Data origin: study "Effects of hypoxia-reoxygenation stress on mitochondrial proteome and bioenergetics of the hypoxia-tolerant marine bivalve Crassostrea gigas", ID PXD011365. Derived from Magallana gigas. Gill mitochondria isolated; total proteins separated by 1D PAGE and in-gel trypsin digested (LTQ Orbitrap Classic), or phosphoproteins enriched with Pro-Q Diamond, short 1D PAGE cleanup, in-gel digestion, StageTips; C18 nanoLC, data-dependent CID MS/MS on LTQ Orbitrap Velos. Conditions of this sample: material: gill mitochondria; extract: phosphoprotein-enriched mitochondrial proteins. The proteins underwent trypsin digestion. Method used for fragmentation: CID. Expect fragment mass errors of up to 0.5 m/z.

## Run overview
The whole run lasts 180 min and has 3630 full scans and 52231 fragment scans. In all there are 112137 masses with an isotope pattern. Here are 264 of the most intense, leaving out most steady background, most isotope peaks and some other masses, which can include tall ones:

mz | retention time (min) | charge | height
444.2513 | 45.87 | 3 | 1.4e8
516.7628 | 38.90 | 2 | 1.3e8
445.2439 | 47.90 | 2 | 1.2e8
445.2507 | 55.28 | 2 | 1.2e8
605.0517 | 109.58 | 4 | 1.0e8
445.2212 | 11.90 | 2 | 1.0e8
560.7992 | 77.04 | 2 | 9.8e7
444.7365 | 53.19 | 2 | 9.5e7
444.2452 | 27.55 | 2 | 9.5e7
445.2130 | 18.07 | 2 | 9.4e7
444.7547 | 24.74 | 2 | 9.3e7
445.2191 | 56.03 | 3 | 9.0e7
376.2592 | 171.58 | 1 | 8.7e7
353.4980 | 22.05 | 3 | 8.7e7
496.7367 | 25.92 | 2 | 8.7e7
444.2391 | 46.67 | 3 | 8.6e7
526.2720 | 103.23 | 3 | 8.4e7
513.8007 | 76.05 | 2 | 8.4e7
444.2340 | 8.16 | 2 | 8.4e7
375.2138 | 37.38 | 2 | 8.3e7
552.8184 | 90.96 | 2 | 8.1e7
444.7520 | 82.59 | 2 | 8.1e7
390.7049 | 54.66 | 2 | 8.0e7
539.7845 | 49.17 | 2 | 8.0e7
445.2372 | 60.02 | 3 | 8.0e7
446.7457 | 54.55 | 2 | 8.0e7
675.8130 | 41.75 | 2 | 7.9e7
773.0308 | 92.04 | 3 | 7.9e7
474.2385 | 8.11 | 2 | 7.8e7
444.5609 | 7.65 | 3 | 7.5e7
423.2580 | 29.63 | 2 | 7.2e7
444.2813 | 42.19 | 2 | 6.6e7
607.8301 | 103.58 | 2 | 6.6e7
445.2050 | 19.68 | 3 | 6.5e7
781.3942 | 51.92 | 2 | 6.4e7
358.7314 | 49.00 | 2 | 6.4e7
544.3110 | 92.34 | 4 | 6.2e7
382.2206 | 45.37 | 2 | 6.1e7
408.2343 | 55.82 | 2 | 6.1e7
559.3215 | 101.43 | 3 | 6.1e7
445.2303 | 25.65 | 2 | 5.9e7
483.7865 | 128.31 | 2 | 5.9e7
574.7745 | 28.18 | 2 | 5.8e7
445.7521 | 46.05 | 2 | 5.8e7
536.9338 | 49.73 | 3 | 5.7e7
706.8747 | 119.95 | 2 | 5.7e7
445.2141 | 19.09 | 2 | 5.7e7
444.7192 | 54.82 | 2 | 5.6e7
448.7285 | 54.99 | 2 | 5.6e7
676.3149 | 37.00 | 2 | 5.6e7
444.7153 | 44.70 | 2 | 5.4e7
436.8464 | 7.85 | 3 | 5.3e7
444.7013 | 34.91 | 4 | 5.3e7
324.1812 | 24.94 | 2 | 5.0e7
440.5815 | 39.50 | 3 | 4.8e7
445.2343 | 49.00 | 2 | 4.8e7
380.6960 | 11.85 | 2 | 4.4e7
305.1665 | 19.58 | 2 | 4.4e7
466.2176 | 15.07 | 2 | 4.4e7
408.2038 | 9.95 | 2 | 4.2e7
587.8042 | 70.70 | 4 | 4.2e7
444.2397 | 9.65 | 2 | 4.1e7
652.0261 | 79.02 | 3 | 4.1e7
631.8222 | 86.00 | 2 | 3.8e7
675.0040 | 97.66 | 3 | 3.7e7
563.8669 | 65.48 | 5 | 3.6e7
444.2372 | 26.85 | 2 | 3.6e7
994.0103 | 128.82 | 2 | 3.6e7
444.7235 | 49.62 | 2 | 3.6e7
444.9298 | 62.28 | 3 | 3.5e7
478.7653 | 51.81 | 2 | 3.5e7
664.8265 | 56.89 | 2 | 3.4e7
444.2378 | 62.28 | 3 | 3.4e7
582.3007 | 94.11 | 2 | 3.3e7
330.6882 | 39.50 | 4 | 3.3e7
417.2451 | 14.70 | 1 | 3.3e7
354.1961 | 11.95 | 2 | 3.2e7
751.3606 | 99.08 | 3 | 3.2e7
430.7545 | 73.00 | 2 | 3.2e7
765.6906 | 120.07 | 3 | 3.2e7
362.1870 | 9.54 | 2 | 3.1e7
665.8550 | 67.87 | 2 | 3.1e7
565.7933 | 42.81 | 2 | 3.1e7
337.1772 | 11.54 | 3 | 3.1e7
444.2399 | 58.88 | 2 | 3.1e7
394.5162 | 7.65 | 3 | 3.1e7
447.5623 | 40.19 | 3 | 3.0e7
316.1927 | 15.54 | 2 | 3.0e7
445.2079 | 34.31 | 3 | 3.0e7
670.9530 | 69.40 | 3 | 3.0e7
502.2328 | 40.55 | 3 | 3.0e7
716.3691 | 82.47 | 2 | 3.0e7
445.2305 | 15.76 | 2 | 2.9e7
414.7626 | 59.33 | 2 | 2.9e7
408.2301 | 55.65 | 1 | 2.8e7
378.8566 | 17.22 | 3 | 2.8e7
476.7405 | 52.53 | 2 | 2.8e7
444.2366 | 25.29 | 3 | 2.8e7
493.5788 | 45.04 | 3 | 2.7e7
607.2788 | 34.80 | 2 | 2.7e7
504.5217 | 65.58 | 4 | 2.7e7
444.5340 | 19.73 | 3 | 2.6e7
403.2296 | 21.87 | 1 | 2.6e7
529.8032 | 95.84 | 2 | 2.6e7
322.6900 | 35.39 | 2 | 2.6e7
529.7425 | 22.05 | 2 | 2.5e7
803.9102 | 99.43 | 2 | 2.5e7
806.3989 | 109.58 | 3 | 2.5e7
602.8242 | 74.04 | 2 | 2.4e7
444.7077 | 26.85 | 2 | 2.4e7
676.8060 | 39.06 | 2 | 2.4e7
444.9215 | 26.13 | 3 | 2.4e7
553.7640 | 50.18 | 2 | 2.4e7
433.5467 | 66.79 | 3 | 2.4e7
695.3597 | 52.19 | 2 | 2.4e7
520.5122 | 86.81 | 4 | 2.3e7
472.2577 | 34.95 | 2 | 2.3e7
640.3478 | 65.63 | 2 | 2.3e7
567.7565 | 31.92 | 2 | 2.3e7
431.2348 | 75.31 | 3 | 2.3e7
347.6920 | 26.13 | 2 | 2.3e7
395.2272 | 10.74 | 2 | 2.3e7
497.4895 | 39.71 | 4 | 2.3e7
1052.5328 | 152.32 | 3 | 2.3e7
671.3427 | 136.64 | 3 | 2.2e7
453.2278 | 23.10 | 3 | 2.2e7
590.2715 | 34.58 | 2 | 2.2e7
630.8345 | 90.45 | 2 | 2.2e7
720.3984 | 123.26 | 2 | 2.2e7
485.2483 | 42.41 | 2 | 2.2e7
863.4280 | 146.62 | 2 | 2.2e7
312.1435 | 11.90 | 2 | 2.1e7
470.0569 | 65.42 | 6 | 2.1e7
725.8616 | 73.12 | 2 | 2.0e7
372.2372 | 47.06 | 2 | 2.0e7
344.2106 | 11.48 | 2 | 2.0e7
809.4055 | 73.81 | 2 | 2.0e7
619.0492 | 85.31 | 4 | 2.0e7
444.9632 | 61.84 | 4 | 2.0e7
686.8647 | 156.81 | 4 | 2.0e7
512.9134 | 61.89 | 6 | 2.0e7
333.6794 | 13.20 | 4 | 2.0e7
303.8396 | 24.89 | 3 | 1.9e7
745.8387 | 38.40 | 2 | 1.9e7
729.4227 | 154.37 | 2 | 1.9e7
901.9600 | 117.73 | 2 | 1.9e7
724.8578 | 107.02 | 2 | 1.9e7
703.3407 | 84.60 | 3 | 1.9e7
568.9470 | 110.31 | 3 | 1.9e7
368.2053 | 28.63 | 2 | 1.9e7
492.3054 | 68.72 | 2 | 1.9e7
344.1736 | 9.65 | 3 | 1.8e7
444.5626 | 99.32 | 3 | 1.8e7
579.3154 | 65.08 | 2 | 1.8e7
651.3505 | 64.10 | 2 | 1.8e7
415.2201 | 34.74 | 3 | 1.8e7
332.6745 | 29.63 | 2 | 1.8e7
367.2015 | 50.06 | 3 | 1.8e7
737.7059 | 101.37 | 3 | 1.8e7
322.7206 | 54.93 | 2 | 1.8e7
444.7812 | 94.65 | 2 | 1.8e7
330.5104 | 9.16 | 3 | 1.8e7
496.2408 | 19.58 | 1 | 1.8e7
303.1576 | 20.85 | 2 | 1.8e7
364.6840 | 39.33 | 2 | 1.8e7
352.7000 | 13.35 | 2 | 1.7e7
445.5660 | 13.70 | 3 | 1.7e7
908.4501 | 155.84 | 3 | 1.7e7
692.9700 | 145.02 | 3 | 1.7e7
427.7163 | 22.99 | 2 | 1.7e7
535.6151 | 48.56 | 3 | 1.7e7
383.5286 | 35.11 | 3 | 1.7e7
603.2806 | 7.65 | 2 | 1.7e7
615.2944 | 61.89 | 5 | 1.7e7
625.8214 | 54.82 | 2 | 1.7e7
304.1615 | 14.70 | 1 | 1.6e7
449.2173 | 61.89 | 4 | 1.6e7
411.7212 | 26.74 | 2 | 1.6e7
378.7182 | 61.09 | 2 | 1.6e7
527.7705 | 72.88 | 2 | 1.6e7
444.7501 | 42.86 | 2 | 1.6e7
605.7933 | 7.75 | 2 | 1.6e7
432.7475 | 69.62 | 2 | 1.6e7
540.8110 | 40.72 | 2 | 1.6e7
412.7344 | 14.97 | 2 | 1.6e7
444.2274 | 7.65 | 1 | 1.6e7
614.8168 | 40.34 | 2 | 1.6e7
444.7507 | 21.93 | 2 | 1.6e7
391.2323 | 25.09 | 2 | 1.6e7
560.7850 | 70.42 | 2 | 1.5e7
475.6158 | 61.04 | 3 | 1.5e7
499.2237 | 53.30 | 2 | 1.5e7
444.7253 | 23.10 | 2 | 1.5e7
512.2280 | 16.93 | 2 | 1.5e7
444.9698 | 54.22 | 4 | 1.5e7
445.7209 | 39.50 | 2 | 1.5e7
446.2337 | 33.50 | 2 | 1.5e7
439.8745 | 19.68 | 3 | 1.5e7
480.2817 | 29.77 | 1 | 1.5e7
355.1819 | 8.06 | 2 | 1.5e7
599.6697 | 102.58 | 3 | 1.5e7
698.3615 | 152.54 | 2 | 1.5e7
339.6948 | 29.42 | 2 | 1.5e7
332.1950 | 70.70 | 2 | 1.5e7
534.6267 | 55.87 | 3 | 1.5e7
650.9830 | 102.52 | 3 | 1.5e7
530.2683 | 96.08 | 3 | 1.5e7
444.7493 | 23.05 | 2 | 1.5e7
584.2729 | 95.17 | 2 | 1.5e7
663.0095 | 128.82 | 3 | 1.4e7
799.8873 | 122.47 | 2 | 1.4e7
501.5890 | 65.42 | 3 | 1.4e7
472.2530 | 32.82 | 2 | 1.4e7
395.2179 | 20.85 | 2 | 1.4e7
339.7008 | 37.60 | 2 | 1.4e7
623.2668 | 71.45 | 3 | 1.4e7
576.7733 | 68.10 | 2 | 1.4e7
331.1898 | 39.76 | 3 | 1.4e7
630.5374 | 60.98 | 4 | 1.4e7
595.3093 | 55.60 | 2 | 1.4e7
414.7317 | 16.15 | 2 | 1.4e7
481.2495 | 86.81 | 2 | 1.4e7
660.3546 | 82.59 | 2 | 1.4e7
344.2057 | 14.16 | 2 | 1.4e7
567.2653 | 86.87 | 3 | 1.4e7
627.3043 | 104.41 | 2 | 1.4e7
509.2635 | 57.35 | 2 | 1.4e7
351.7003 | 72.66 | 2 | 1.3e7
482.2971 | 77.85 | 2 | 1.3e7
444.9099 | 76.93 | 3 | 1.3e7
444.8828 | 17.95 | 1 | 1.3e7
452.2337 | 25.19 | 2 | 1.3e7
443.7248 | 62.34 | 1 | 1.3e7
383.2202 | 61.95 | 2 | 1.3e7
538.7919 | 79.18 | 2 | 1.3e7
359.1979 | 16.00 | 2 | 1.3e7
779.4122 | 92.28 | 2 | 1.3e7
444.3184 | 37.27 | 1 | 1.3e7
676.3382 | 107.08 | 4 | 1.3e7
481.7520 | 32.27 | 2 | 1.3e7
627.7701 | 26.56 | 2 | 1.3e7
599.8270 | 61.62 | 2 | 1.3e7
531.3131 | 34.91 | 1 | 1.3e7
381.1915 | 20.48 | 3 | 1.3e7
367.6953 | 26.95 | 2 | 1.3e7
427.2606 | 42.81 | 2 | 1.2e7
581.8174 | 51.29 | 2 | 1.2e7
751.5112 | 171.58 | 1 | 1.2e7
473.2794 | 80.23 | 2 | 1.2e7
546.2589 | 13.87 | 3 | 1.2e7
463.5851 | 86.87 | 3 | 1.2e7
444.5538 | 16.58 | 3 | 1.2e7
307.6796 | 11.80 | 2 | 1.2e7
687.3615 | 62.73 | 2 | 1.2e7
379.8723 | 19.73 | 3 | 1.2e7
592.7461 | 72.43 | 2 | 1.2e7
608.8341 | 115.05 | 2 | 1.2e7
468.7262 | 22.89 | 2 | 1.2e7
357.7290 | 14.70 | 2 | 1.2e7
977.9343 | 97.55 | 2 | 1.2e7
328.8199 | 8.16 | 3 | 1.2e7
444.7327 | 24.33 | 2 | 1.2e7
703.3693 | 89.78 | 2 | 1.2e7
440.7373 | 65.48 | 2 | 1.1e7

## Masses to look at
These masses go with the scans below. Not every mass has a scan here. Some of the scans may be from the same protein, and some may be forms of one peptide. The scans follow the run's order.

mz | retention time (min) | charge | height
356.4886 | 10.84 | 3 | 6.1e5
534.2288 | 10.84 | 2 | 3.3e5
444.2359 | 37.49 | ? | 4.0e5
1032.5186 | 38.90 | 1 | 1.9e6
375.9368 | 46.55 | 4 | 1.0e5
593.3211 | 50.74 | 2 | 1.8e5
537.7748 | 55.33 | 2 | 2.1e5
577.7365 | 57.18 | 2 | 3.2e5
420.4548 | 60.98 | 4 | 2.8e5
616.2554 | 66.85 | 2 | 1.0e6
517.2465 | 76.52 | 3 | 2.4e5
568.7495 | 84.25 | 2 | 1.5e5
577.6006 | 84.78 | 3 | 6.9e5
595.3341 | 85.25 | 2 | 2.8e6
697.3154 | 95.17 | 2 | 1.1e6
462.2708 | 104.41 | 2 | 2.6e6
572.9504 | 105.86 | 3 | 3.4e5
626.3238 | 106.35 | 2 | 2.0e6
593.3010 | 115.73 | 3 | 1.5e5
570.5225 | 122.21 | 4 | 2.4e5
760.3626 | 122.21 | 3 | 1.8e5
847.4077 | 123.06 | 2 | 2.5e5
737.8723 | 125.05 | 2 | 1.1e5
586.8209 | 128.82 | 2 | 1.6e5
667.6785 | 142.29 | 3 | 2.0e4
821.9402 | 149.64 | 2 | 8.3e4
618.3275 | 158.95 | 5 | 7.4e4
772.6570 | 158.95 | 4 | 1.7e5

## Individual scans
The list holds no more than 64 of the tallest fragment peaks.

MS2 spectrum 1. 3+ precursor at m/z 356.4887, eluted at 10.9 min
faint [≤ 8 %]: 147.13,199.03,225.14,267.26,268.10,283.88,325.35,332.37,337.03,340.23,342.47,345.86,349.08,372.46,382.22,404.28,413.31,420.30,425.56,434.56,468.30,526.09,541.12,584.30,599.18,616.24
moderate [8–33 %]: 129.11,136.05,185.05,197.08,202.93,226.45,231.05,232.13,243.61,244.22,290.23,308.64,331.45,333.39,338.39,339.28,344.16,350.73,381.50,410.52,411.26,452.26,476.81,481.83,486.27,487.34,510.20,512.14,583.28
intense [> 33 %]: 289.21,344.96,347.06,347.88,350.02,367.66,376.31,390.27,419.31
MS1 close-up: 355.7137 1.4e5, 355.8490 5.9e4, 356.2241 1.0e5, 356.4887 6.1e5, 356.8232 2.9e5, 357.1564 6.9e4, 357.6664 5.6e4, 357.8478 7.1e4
Peak assignments: y3 +GGR = 289.21; y4 +Y = 452.26; y5 2+ +N = 283.88; y7 2+ +DR = 419.31; y8 2+ +D = 476.81; b2 +DD = 231.05; b5 +DRN = 616.24; b5 2+ = 308.64; b6 2+ +Y = 390.27; precursor-H2O 3+ = 350.73; imm Y = 136.05
Peptide: DDDRNYGGR, probability 0.99
Source protein: SH3 domain-containing protein (A0A8W8NMK0, Magallana gigas)

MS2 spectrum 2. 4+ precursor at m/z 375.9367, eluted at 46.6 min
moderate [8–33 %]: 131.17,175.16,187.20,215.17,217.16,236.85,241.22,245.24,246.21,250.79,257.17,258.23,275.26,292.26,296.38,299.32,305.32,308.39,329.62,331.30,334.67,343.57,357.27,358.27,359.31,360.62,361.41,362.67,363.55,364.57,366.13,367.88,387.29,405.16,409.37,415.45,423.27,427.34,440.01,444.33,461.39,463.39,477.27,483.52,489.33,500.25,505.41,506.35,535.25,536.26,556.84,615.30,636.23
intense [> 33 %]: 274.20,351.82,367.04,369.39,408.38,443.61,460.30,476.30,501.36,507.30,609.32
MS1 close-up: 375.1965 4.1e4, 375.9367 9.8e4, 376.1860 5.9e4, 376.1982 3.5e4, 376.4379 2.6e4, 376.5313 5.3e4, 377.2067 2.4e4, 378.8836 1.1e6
Peak assignments: y1 +R = 175.16; y5 2+ = 351.82; y6 2+ +L = 408.38; y7 2+ +A = 443.61; y8 2+ +D = 501.36; b2 +TR = 258.23; b4 +IE = 500.25; b4 2+ = 250.79; b5 +D = 615.30; b5 2+ = 308.39
Peptide: TRIEDALM(ox)NHER, probability 0.90
Source protein: SH3 domain-containing protein (A0A8W8NMK0, Magallana gigas)

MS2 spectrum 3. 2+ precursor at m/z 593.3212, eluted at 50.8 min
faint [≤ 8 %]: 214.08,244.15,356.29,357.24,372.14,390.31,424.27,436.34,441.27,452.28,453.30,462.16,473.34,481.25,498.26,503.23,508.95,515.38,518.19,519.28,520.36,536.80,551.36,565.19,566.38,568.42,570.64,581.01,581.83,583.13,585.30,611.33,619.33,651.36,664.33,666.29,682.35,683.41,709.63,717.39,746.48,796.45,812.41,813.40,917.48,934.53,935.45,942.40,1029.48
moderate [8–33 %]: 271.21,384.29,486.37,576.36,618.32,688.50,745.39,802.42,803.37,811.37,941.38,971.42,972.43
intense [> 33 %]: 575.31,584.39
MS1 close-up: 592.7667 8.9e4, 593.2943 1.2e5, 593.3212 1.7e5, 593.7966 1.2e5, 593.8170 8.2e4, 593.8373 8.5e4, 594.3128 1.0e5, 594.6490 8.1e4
Peak assignments: y3 +TNR = 390.31; y5 +GQ = 575.31; y6 +L = 688.50; y7 +G = 745.39; y8 +G = 802.42; b2 +(cam)-VG = 214.08; b3 +G = 271.21; b4 +L = 384.29; b5 +G = 441.27; b6 +G = 498.26; b7 +L = 611.33; b9 +GQ = 796.45; a4 = 356.29; precursor-H2O 2+ = 584.39; y5 iso1 = 576.36; y7 iso1 = 746.48; y8 iso1 = 803.37
Peptide: (cam)-VGGLGGLGQTNR, probability 0.85; something unlisted, probability 0.15
Source protein: SH3 domain-containing protein (A0A8W8NMK0, Magallana gigas)

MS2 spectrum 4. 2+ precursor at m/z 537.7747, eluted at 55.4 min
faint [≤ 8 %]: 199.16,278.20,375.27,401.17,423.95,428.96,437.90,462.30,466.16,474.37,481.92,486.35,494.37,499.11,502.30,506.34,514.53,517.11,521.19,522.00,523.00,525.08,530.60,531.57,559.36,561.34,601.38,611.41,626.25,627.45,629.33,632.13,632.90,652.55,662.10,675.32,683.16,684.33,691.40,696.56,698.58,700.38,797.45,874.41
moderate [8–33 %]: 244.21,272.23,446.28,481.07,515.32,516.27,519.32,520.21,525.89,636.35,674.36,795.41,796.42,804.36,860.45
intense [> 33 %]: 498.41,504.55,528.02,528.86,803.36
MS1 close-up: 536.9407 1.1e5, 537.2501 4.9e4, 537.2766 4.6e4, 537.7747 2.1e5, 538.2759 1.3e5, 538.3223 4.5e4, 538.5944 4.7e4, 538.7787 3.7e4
Peak assignments: no assignments
Peptide: unidentified

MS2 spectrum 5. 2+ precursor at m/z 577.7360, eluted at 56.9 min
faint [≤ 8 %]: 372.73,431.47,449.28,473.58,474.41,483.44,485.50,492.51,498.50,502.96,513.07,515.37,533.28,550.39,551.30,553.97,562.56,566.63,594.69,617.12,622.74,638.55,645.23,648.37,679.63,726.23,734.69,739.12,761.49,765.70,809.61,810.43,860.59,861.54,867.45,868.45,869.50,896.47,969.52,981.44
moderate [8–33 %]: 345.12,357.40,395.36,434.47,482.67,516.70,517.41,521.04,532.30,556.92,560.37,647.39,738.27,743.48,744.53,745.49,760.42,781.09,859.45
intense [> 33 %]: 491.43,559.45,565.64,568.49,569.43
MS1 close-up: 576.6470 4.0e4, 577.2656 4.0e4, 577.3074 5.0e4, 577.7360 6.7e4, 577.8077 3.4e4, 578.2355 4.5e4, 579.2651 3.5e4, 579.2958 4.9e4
Peak assignments: y3 +YGR = 395.36; y4 +H = 532.30; y5 +D = 647.39; y6 +Y = 810.43; y7 +G = 867.45; y7 2+ = 434.47; y8 +N = 981.44; y8 2+ = 491.43; b3 +(ac)-MNG = 345.12; b6 +YDH = 760.42; y4-NH3 = 515.37; b6-NH3 = 743.48; precursor-H2O 2+ = 568.49; y5 iso1 = 648.37; b6 iso1 = 761.49
Peptide: (ac)-MNGYDHYGR, probability 0.99
Source protein: SH3 domain-containing protein (A0A8W8NMK0, Magallana gigas)

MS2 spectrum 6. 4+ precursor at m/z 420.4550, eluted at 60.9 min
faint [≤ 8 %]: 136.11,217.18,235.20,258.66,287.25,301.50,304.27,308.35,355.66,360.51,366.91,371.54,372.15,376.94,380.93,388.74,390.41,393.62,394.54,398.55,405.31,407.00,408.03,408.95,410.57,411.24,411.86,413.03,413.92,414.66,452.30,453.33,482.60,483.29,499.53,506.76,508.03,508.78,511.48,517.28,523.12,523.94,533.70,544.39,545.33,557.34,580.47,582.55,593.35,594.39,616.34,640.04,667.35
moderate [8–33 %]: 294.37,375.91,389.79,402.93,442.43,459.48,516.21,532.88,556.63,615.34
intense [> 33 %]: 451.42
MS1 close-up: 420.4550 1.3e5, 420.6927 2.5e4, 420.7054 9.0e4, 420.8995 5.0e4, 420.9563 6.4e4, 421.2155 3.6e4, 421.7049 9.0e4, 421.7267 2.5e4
Peak assignments: y6 2+ = 402.93; y8 2+ +YP = 532.88; y9 2+ +V = 582.55; b4 = 516.21; b5 +V = 615.34; b6 2+ +Y = 389.79; y7-H2O 2+ = 442.43; y3 or y7 2+ = 451.42; y11 3+ or b11 3+ = 459.48; imm Y = 136.11; b4 iso1 = 517.28; b5 iso1 = 616.34
Peptide: FRPDVYPHSEFER, probability 0.99
Source protein: NADH dehydrogenase [ubiquinone] 1 beta subcomplex subunit 6 (A0A8W8IF94, Magallana gigas)

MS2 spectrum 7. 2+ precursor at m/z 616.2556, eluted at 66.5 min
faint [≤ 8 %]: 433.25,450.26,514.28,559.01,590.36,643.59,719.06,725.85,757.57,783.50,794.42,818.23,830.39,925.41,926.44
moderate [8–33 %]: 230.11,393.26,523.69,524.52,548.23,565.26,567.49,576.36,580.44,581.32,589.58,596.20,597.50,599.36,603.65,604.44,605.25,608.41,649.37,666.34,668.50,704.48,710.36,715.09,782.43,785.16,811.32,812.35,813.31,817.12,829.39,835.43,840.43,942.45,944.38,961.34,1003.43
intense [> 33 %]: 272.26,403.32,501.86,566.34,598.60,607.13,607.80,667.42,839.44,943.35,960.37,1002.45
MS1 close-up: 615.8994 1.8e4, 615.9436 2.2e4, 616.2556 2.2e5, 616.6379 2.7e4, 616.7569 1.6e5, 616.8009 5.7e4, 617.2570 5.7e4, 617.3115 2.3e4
Peak assignments: y2 +PR = 272.26; y3 +M = 403.32; y4 +Y = 566.34; y5 +T = 667.42; y6 +D = 782.43; y7 +G = 839.44; y8 +Y = 1002.45; y8 2+ = 501.86; y9 2+ +N = 559.01; b2 +DN = 230.11; b3 +Y = 393.26; b4 +G = 450.26; b5 +D = 565.26; b6 +T = 666.34; b7 +Y = 829.39; b8 +M = 960.37; b4-NH3 = 433.25; b5-NH3 = 548.23; b7-H2O = 811.32; b7-NH3 = 812.35; b8-H2O = 942.45; b8-NH3 = 943.35; y5-H2O or b6-NH3 = 649.37; precursor-H2O 2+ = 607.13; y4 iso1 = 567.49; y5 iso1 = 668.50; y6 iso1 = 783.50; b7-NH3 iso1 = 813.31; b7 iso1 = 830.39; y7 iso1 = 840.43; b8-NH3 iso1 = 944.38; b8 iso1 = 961.34; y8 iso1 = 1003.43
Peptide: DNYGDTYMPR, probability 0.99
Source protein: SH3 domain-containing protein (A0A8W8NMK0, Magallana gigas)

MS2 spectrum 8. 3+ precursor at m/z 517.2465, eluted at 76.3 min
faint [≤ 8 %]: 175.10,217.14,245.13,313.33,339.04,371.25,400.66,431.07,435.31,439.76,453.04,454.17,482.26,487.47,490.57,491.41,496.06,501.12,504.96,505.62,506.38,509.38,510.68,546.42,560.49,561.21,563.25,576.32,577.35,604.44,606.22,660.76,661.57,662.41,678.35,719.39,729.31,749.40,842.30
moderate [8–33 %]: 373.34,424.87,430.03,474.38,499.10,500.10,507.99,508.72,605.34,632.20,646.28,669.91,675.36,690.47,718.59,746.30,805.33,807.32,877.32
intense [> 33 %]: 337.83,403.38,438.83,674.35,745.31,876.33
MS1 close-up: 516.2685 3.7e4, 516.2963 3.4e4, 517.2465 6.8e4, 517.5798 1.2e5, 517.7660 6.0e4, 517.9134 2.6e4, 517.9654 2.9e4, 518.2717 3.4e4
Peak assignments: y1 +R = 175.10; y5 = 577.35; y6 +P = 674.35; y6 2+ = 337.83; y7 +M = 805.33; y7 2+ = 403.38; y11 2+ = 604.44; b6 = 646.28; b7 +V = 745.31; b7 2+ = 373.34; b8 +M = 876.33; b8 2+ = 438.83; y6 iso1 = 675.36; b7 iso1 = 746.30; b8 iso1 = 877.32
Peptide: REGGDMVMPFPSAR, probability 0.99
Source protein: SH3 domain-containing protein (A0A8W8NMK0, Magallana gigas)

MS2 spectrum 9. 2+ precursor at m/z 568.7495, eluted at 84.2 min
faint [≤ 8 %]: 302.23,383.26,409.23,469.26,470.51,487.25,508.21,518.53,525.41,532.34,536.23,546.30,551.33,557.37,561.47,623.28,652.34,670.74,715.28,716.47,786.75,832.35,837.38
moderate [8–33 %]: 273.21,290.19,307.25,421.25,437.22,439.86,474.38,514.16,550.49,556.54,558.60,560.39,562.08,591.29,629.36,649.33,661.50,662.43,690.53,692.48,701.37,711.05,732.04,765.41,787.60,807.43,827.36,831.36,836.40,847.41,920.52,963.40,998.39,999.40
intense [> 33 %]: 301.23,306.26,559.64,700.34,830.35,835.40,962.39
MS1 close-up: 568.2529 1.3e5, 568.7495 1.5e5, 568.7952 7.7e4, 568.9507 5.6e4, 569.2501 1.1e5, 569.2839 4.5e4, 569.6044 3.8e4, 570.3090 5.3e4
Peak assignments: y4 = 514.16; y5 +D = 629.36; y6 +A = 700.34; y7 +F = 847.41; y8 +D = 962.39; y9 2+ +S = 525.41; b3 +SSD = 290.19; b4 +F = 437.22; b5 +A = 508.21; b6 +D = 623.28; y5-H2O 2+ = 306.26; y7-NH3 = 830.35; a4 = 409.23; precursor-H2O 2+ = 559.64; y6 iso1 = 701.37; y7-NH3 iso1 = 831.36; y8 iso1 = 963.40
Peptide: SSDFADYGFK, probability 0.90
Source protein: NADH dehydrogenase [ubiquinone] 1 beta subcomplex subunit 6 (A0A8W8IF94, Magallana gigas)

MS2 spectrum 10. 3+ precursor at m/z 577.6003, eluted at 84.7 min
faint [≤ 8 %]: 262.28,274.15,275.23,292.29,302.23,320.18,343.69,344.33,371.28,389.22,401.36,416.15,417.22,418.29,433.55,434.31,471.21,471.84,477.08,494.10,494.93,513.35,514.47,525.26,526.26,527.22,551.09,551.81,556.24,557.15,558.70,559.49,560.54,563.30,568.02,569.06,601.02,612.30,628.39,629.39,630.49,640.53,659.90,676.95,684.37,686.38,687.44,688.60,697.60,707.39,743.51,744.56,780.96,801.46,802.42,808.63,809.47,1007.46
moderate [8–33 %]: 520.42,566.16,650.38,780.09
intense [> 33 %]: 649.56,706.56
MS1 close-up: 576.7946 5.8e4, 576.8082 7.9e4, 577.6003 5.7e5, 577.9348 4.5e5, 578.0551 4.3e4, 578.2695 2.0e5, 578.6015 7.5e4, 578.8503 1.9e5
Peak assignments: y5 = 686.38; y6 +D = 801.46; y10 2+ = 601.02; y11 2+ +P = 649.56; y12 2+ +N = 706.56; y13 2+ +F = 780.09; y13 3+ = 520.42; y14 2+ +G = 808.63; b4-NH3 = 417.22; b6-H2O = 612.30; b4-NH3 iso1 = 418.29; y6 iso1 = 802.42
Peptide: N(deam)GFNPVNSVDPYNHR, probability 0.95
Source protein: SH3 domain-containing protein (A0A8W8NMK0, Magallana gigas)

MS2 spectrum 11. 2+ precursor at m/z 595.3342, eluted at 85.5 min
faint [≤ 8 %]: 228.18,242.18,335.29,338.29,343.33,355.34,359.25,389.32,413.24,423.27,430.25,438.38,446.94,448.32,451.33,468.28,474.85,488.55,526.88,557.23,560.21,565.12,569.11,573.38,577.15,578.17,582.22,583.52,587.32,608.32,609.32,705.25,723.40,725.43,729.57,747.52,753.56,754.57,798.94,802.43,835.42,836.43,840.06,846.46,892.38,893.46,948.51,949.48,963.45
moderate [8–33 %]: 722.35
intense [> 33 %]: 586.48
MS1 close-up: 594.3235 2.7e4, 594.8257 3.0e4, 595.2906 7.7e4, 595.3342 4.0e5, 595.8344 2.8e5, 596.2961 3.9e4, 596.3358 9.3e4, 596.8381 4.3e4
Peak assignments: y3 +TSK = 335.29; y5 +C(cam)L = 608.32; y6 +N = 722.35; y7 +L = 835.42; y8 +L = 948.51; y8 2+ = 474.85; y4-H2O = 430.25; b3-NH3 = 338.29; b4-NH3 = 451.33; precursor-H2O 2+ = 586.48; y5 iso1 = 609.32; y6 iso1 = 723.40; y7 iso1 = 836.43; y8 iso1 = 949.48
Peptide: QLLLNC(cam)LTSK, probability 0.99
Source protein: SH3 domain-containing protein (A0A8W8NMK0, Magallana gigas)

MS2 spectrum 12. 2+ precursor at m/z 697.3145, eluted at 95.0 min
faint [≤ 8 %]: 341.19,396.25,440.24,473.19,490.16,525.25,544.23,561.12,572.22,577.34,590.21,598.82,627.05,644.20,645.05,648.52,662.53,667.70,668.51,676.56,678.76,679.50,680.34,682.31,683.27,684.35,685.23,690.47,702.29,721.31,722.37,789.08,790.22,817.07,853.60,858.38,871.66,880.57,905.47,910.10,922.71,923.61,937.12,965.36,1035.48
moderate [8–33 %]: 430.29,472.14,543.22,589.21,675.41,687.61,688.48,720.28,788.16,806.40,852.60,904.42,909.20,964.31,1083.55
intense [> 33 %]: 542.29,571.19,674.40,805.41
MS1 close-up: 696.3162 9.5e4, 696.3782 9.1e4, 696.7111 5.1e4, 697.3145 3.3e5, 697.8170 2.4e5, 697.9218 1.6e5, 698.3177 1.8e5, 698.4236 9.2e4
Compared with scan 8, the neutral mass is about 156.10 Da lighter. Shared peaks include scan 8's y5, y6 and y7. Moved by the same mass: scan 8's b6 to 490.16 (b5 here), b7 to 589.21 (b6 here), b8 to 720.28 (b7 here).
Peak assignments: y4 = 430.29; y5 +F = 577.34; y6 +P = 674.40; y7 +M = 805.41; y8 +V = 904.42; y9 +M = 1035.48; b5 = 490.16; b6 +V = 589.21; b7 +M = 720.28; b9 +PF = 964.31; b4-H2O = 341.19; b5-H2O = 472.14; b6-H2O = 571.19; b7-H2O = 702.29; precursor-H2O 2+ = 688.48; b5-H2O iso1 = 473.19; b6-H2O iso1 = 572.22; b6 iso1 = 590.21; y6 iso1 = 675.41; b7 iso1 = 721.31; y7 iso1 = 806.40; y8 iso1 = 905.47; b9 iso1 = 965.36
Peptide: EGGDMVMPFPSAR, probability 0.99
Source protein: SH3 domain-containing protein (A0A8W8NMK0, Magallana gigas)

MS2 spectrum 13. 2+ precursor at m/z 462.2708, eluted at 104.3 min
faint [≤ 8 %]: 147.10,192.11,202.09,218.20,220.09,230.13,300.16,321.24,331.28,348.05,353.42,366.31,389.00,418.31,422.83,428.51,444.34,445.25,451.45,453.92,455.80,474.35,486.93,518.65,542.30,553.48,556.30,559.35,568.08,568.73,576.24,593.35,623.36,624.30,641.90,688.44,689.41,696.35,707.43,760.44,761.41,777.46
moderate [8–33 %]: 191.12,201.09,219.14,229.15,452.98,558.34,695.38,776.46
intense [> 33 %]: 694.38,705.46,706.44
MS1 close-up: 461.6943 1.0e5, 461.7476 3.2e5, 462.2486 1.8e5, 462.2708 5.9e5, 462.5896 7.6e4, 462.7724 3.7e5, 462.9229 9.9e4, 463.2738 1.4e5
Peak assignments: y2 +AK = 218.20; y3 +L = 331.28; y4 +L = 444.34; y5 +N = 558.34; y6 +F = 705.46; y6 2+ = 353.42; y7 +A = 776.46; b2 +FA = 219.14; b3 +F = 366.31; b5 +NL = 593.35; b7 +LA = 777.46; b2-H2O = 201.09; b6-NH3 = 689.41; b7-NH3 = 760.44; a2 = 191.12; y5 iso1 = 559.35; b7-NH3 iso1 = 761.41
Peptide: FAFNLLAK, probability 0.99
Source protein: SH3 domain-containing protein (A0A8W8NMK0, Magallana gigas)

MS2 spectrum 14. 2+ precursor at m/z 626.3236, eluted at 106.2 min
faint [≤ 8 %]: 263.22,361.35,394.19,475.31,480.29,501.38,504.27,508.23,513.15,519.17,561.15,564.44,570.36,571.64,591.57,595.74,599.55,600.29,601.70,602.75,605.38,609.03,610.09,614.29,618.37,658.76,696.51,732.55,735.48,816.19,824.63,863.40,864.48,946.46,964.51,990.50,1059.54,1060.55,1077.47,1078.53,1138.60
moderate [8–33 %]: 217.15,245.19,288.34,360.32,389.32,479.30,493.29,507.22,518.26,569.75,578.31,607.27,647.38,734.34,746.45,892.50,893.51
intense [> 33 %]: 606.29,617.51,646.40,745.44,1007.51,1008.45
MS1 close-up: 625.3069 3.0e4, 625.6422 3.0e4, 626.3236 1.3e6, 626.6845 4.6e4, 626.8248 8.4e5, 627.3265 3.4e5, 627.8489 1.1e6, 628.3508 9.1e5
Peak assignments: y2 +LR = 288.34; y3 +T = 389.32; y4 +E = 518.26; y5 +Q = 646.40; y6 +V = 745.44; y7 +F = 892.50; y8 +D = 1007.51; y8 2+ = 504.27; y9 +M = 1138.60; y9 2+ = 569.75; b2 +IM = 245.19; b3 +D = 360.32; b4 +F = 507.22; b5 +V = 606.29; b6 +Q = 734.34; b7 +E = 863.40; b8 +T = 964.51; b9 +L = 1077.47; y4-NH3 = 501.38; y8-NH3 = 990.50; b8-H2O = 946.46; b9-H2O = 1059.54; b9-NH3 = 1060.55; a2 = 217.15; a4 = 479.30; a5 = 578.31; precursor-H2O 2+ = 617.51; b3 iso1 = 361.35; b4 iso1 = 508.23; y4 iso1 = 519.17; b5 iso1 = 607.27; y5 iso1 = 647.38; b6 iso1 = 735.48; y6 iso1 = 746.45; b7 iso1 = 864.48; y7 iso1 = 893.51; y8 iso1 = 1008.45; b9 iso1 = 1078.53
Peptide: IMDFVQETLR, probability 0.90

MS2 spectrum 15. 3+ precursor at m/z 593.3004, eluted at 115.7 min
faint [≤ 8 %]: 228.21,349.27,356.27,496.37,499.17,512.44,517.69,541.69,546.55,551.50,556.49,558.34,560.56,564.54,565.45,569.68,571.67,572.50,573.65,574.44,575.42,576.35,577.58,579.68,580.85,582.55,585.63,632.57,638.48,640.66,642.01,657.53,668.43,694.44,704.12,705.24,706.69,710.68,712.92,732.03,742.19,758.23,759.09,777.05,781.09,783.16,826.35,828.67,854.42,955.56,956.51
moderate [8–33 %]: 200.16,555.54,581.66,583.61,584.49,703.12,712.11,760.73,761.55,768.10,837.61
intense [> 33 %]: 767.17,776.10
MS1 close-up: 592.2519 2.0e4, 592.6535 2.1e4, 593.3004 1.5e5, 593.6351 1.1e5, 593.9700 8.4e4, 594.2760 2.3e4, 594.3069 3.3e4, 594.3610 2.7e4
Peak assignments: y3 +SSR = 349.27; y4 +F = 496.37; y6 +AT = 668.43; y11 2+ = 638.48; y12 2+ +F = 712.11; y13 2+ +Q = 776.10; b2 +NI = 228.21; b3 +Q = 356.27; y12-H2O 2+ = 703.12; y13-H2O 2+ = 767.17; a2 = 200.16; y14 3+ or b9 2+ = 555.54
Peptide: NIQFELDHLATFSSR, probability 0.99
Source protein: SH3 domain-containing protein (A0A8W8NMK0, Magallana gigas)

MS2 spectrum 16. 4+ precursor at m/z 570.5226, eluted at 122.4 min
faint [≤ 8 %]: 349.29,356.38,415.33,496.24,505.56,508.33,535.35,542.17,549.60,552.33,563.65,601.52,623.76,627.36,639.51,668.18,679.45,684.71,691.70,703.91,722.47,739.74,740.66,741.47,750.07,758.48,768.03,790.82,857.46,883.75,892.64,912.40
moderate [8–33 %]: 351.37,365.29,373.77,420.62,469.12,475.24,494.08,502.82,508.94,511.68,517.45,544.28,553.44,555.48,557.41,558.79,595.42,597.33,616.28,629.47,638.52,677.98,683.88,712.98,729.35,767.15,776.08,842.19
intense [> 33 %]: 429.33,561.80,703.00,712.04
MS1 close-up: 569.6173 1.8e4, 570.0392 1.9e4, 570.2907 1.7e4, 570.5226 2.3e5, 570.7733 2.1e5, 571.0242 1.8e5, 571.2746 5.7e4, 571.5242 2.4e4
Compared with scan 15, this peptide measures about 501.18 Da heavier. The peaks in common include scan 15's y3, y4, y11 2+, y12 2+ and y13 2+. Moved by the same mass: scan 15's b2 to 729.35 (b6 here), b3 to 857.46 (b7 here).
Peak assignments: y3 +SSR = 349.29; y4 +F = 496.24; y5 +T = 597.33; y9 2+ = 517.45; y11 2+ +EL = 638.52; y12 2+ +F = 712.04; y12 3+ = 475.24; y13 2+ +Q = 776.08; y14 3+ +I = 555.48; y17 3+ +DRN = 683.88; b5 = 616.28; b6 +I = 729.35; b6 2+ = 365.29; b7 +Q = 857.46; b7 2+ = 429.33; b8 2+ +F = 502.82; b10 2+ +EL = 623.76; b12 2+ +DH = 750.07; b14 2+ +LA = 842.19; b14 3+ = 561.80; b15 2+ +T = 892.64
Peptide: DDDRNIQFELDHLATFSSR, probability 0.99
Source protein: SH3 domain-containing protein (A0A8W8NMK0, Magallana gigas)

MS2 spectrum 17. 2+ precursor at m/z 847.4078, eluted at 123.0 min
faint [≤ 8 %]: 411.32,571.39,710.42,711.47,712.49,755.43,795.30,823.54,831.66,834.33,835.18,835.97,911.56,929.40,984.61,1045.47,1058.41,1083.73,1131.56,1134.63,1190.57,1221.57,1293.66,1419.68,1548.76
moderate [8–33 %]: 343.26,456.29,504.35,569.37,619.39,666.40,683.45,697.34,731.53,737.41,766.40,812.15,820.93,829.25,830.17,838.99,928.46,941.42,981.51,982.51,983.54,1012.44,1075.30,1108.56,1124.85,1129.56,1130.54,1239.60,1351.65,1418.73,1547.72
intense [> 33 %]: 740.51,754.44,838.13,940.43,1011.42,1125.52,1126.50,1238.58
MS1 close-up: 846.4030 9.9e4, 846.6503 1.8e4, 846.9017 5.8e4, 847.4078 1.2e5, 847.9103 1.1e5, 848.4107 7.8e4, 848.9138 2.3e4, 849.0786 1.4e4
Peak assignments: y4 = 504.35; y5 +D = 619.39; y6 +F = 766.40; y7 +C(pam) = 940.43; y8 +A = 1011.42; y9 +N = 1125.52; y10 +L = 1238.58; y11 +L = 1351.65; y12 2+ +Q = 740.51; b3 +DVQ = 343.26; b4 +L = 456.29; b5 +L = 569.37; b6 +N = 683.45; b7 +A = 754.44; b8 +C(pam) = 928.46; b10 +FD = 1190.57; b12 +DI = 1418.73; b13 +E = 1547.72; y9-NH3 = 1108.56; y10-NH3 = 1221.57; y12-H2O 2+ = 731.53; b6-NH3 = 666.40; b7-NH3 = 737.41; b8-NH3 = 911.56; b9-NH3 = 1058.41; precursor-H2O 2+ = 838.13; b7 iso1 = 755.43; b8 iso1 = 929.40; y7 iso1 = 941.42; y8 iso1 = 1012.44; y9 iso1 = 1126.50; y10 iso1 = 1239.60; b12 iso1 = 1419.68; b13 iso1 = 1548.76
Peptide: DVQLLNAC(pam)FDDIEK, probability 0.90
Source protein: SH3 domain-containing protein (A0A8W8NMK0, Magallana gigas)

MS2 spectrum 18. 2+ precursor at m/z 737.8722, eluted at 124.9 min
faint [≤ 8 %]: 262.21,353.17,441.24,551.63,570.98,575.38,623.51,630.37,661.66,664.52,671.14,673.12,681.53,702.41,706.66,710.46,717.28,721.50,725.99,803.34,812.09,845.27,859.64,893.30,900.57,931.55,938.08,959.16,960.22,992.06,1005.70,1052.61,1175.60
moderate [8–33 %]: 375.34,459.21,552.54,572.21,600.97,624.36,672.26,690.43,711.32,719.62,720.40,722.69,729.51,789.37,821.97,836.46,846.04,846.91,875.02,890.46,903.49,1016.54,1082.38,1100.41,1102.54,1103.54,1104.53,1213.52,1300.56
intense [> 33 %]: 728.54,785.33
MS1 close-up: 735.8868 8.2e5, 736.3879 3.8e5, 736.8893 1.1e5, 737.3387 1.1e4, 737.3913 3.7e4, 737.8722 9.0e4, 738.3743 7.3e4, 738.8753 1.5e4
Peak assignments: y2 +SR = 262.21; y3 +I = 375.34; y5 +SI = 575.38; y6 +D = 690.43; y7 +V = 789.37; y8 +N = 903.49; y9 +L = 1016.54; y12 2+ +DTE = 681.53; b4 = 459.21; b5 +L = 572.21; b7 +NV = 785.33; b10 +DSI = 1100.41; b11 +I = 1213.52; b12 +S = 1300.56; b4-H2O = 441.24; b10-H2O = 1082.38; y6-H2O or y12-H2O 2+ = 672.26; precursor-H2O 2+ = 728.54
Peptide: (ac)-ADTELNVDSIISR, probability 0.99
Source protein: Serine/threonine-protein phosphatase (CGI_10020764, K1QB83, Magallana gigas)

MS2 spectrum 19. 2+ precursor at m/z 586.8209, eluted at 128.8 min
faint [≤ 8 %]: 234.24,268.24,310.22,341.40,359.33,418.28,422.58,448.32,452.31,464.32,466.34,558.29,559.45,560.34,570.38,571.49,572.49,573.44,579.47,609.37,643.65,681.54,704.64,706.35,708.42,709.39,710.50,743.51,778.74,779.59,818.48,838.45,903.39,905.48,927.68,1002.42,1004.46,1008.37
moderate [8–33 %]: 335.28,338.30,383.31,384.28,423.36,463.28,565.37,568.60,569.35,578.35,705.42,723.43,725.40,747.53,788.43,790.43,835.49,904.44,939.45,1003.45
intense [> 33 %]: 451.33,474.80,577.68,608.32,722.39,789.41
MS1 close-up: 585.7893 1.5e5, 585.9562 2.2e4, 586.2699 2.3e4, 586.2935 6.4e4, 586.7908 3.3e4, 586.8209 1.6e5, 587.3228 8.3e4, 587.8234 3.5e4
Compared with scan 11, this peptide measures about 17.03 Da lighter. Recurring here: that scan's y3, y5, y6, y7 and y8 2+.
Peak assignments: y2 +SK = 234.24; y3 +T = 335.28; y4 +L = 448.32; y5 +C(cam) = 608.32; y6 +N = 722.39; y7 +L = 835.49; y7 2+ = 418.28; y8 2+ +L = 474.80; b3 +(pyro)-QLL = 338.30; b4 +L = 451.33; b5 +N = 565.37; b6 +C(cam) = 725.40; b7 +L = 838.45; b8 +T = 939.45; y6-NH3 = 705.42; y7-NH3 = 818.48; b6-NH3 = 708.42; a3 = 310.22; a4 = 423.36; precursor-H2O 2+ = 577.68; b4 iso1 = 452.31; y5 iso1 = 609.37; y6-NH3 iso1 = 706.35; y6 iso1 = 723.43
Peptide: (pyro)-QLLLNC(cam)LTSK, probability 0.99
Source protein: SH3 domain-containing protein (A0A8W8NMK0, Magallana gigas)

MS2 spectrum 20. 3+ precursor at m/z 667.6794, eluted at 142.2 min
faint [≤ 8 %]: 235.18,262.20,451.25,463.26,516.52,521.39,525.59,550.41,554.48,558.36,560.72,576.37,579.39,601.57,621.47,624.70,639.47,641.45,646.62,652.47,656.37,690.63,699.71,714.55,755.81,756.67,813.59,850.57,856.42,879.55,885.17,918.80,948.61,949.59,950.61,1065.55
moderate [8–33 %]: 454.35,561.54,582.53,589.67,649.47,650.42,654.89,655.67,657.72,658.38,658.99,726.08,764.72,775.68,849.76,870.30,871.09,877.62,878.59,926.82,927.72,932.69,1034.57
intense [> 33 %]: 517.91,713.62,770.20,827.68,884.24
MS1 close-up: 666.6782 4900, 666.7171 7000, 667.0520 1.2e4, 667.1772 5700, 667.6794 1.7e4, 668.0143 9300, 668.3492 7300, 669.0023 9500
Peak assignments: y2 +DK = 262.20; y5 +FKD = 652.47; y9 = 1034.57; y9 2+ = 517.91; y10 2+ +E = 582.53; y12 2+ +VY = 713.62; y13 2+ +L = 770.20; y14 2+ +D = 827.68; y15 2+ +L = 884.24; y15 3+ = 589.67; y16 2+ +S = 927.72; b2 +FS = 235.18; b4 +LD = 463.26; b5 +L = 576.37; b15 2+ = 870.30; y11-H2O 2+ = 654.89; b5-H2O = 558.36
Peptide: FSLDLVYEPTAIFKDDK, probability 0.99
Source protein: SH3 domain-containing protein (A0A8W8NMK0, Magallana gigas)

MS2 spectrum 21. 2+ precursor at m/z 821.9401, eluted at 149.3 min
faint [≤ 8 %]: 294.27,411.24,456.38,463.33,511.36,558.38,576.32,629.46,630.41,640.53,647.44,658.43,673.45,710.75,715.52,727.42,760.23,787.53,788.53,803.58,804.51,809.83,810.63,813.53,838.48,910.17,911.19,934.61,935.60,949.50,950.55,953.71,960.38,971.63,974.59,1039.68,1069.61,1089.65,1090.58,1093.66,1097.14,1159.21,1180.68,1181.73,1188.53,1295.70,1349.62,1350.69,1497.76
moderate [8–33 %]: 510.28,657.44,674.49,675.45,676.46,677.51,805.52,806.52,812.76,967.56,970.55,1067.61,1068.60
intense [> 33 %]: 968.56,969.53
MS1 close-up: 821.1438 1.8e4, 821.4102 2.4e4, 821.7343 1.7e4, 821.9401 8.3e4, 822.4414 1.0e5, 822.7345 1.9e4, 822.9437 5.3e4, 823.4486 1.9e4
Against scan 20, this peptide measures about 358.15 Da lighter. The peaks in common include scan 20's b4 and b5. Shifted by that mass: that scan's y5 to 294.27 (y2 here), y9 to 676.46 (y6 here).
Peak assignments: y2 +FK = 294.27; y6 = 676.46; y7 +E = 805.52; y8 +Y = 968.56; y9 +V = 1067.61; y10 +L = 1180.68; y11 +D = 1295.70; b4 = 463.33; b5 +L = 576.32; b6 +V = 675.45; b7 +Y = 838.48; b8 +E = 967.56; b12 = 1349.62; y7-H2O = 787.53; b5-H2O = 558.38; b6-H2O = 657.44; b8-H2O = 949.50; a6 = 647.44; precursor-H2O 2+ = 812.76; y6 iso1 = 677.51; y7 iso1 = 806.52; y8 iso1 = 969.53; y9 iso1 = 1068.60; y10 iso1 = 1181.73; b12 iso1 = 1350.69
Peptide: FSLDLVYEPTAIFK, probability 0.99
Source protein: SH3 domain-containing protein (A0A8W8NMK0, Magallana gigas)

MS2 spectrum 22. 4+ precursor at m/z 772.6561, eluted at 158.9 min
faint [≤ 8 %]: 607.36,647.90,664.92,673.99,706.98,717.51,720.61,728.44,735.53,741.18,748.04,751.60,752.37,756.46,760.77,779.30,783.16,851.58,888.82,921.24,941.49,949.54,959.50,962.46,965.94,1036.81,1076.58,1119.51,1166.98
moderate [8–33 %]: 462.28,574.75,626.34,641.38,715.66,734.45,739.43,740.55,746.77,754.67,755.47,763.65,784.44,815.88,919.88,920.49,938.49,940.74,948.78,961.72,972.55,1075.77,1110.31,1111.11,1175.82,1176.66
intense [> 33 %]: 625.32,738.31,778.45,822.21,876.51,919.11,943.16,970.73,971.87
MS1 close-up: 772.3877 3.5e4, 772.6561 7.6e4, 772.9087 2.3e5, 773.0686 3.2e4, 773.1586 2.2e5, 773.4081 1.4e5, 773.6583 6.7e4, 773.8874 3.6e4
Peak assignments: y4 = 462.28; y5 +Y = 625.32; y6 +I = 738.31; y7 +L = 851.58; y8 +S = 938.49; y10 2+ +PL = 574.75; y13 2+ +LFT = 755.47; b17 2+ = 970.73; b19 2+ +PL = 1075.77; b21 2+ +SL = 1175.82; b21 3+ = 784.44; b22 3+ +I = 822.21; b23 3+ +Y = 876.51; b24 3+ +E = 919.11; b25 3+ +A = 943.16; y5-H2O = 607.36; b17-H2O 2+ = 961.72; b20-H2O 2+ = 1110.31; y5 iso1 = 626.34; y6 iso1 = 739.43
Peptide: AHIHDPNAPELVHFLFTPLSLIYEASR, probability 0.99
Source protein: SH3 domain-containing protein (A0A8W8NMK0, Magallana gigas)

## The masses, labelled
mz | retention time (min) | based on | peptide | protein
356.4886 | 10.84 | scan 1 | DDDRNYGGR | SH3 domain-containing protein (A0A8W8NMK0)
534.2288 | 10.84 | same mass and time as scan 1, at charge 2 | DDDRNYGGR | SH3 domain-containing protein (A0A8W8NMK0)
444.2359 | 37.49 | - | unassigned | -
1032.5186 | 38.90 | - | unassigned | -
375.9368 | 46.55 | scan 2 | TRIEDALM(ox)NHER | SH3 domain-containing protein (A0A8W8NMK0)
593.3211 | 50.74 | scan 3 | (cam)-VGGLGGLGQTNR | SH3 domain-containing protein (A0A8W8NMK0)
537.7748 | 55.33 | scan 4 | unassigned | -
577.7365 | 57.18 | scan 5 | (ac)-MNGYDHYGR | SH3 domain-containing protein (A0A8W8NMK0)
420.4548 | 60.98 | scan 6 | FRPDVYPHSEFER | NADH dehydrogenase [ubiquinone] 1 beta subcomplex subunit 6 (A0A8W8IF94)
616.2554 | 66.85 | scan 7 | DNYGDTYMPR | SH3 domain-containing protein (A0A8W8NMK0)
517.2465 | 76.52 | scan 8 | REGGDMVMPFPSAR | SH3 domain-containing protein (A0A8W8NMK0)
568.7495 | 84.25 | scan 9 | SSDFADYGFK | NADH dehydrogenase [ubiquinone] 1 beta subcomplex subunit 6 (A0A8W8IF94)
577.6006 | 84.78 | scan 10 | N(deam)GFNPVNSVDPYNHR | SH3 domain-containing protein (A0A8W8NMK0)
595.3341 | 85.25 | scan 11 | QLLLNC(cam)LTSK | SH3 domain-containing protein (A0A8W8NMK0)
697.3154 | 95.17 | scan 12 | EGGDMVMPFPSAR | SH3 domain-containing protein (A0A8W8NMK0)
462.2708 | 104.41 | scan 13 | FAFNLLAK | SH3 domain-containing protein (A0A8W8NMK0)
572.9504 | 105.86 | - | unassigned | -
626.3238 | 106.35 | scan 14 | IMDFVQETLR | -
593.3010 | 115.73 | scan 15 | NIQFELDHLATFSSR | SH3 domain-containing protein (A0A8W8NMK0)
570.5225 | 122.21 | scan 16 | DDDRNIQFELDHLATFSSR | SH3 domain-containing protein (A0A8W8NMK0)
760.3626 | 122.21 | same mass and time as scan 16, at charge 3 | DDDRNIQFELDHLATFSSR | SH3 domain-containing protein (A0A8W8NMK0)
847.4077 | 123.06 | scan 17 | DVQLLNAC(pam)FDDIEK | SH3 domain-containing protein (A0A8W8NMK0)
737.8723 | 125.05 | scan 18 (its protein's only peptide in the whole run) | (ac)-ADTELNVDSIISR | Serine/threonine-protein phosphatase (K1QB83) (rests on one peptide)
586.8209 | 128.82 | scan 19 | (pyro)-QLLLNC(cam)LTSK | SH3 domain-containing protein (A0A8W8NMK0)
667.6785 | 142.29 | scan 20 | FSLDLVYEPTAIFKDDK | SH3 domain-containing protein (A0A8W8NMK0)
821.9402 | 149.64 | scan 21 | FSLDLVYEPTAIFK | SH3 domain-containing protein (A0A8W8NMK0)
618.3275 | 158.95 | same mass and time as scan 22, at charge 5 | AHIHDPNAPELVHFLFTPLSLIYEASR | SH3 domain-containing protein (A0A8W8NMK0)
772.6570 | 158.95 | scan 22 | AHIHDPNAPELVHFLFTPLSLIYEASR | SH3 domain-containing protein (A0A8W8NMK0)

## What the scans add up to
- Scans 1, 2, 3, 5, 7, 8, 10, 11, 12, 13, 15, 16, 17, 19, 20, 21 and 22: 16 peptides of SH3 domain-containing protein (A0A8W8NMK0, Magallana gigas). These scans cover residues 1-24, 58-76, 128-144, 286-297, 316-329, 388-395, 398-424, 448-457, 474-483, 512-523 and 536-558 of its 1032 residues.
- Scans 6 and 9: 2 peptides of NADH dehydrogenase [ubiquinone] 1 beta subcomplex subunit 6 (A0A8W8IF94, Magallana gigas). These scans cover residues 28-40 and 186-195 of its 204 residues.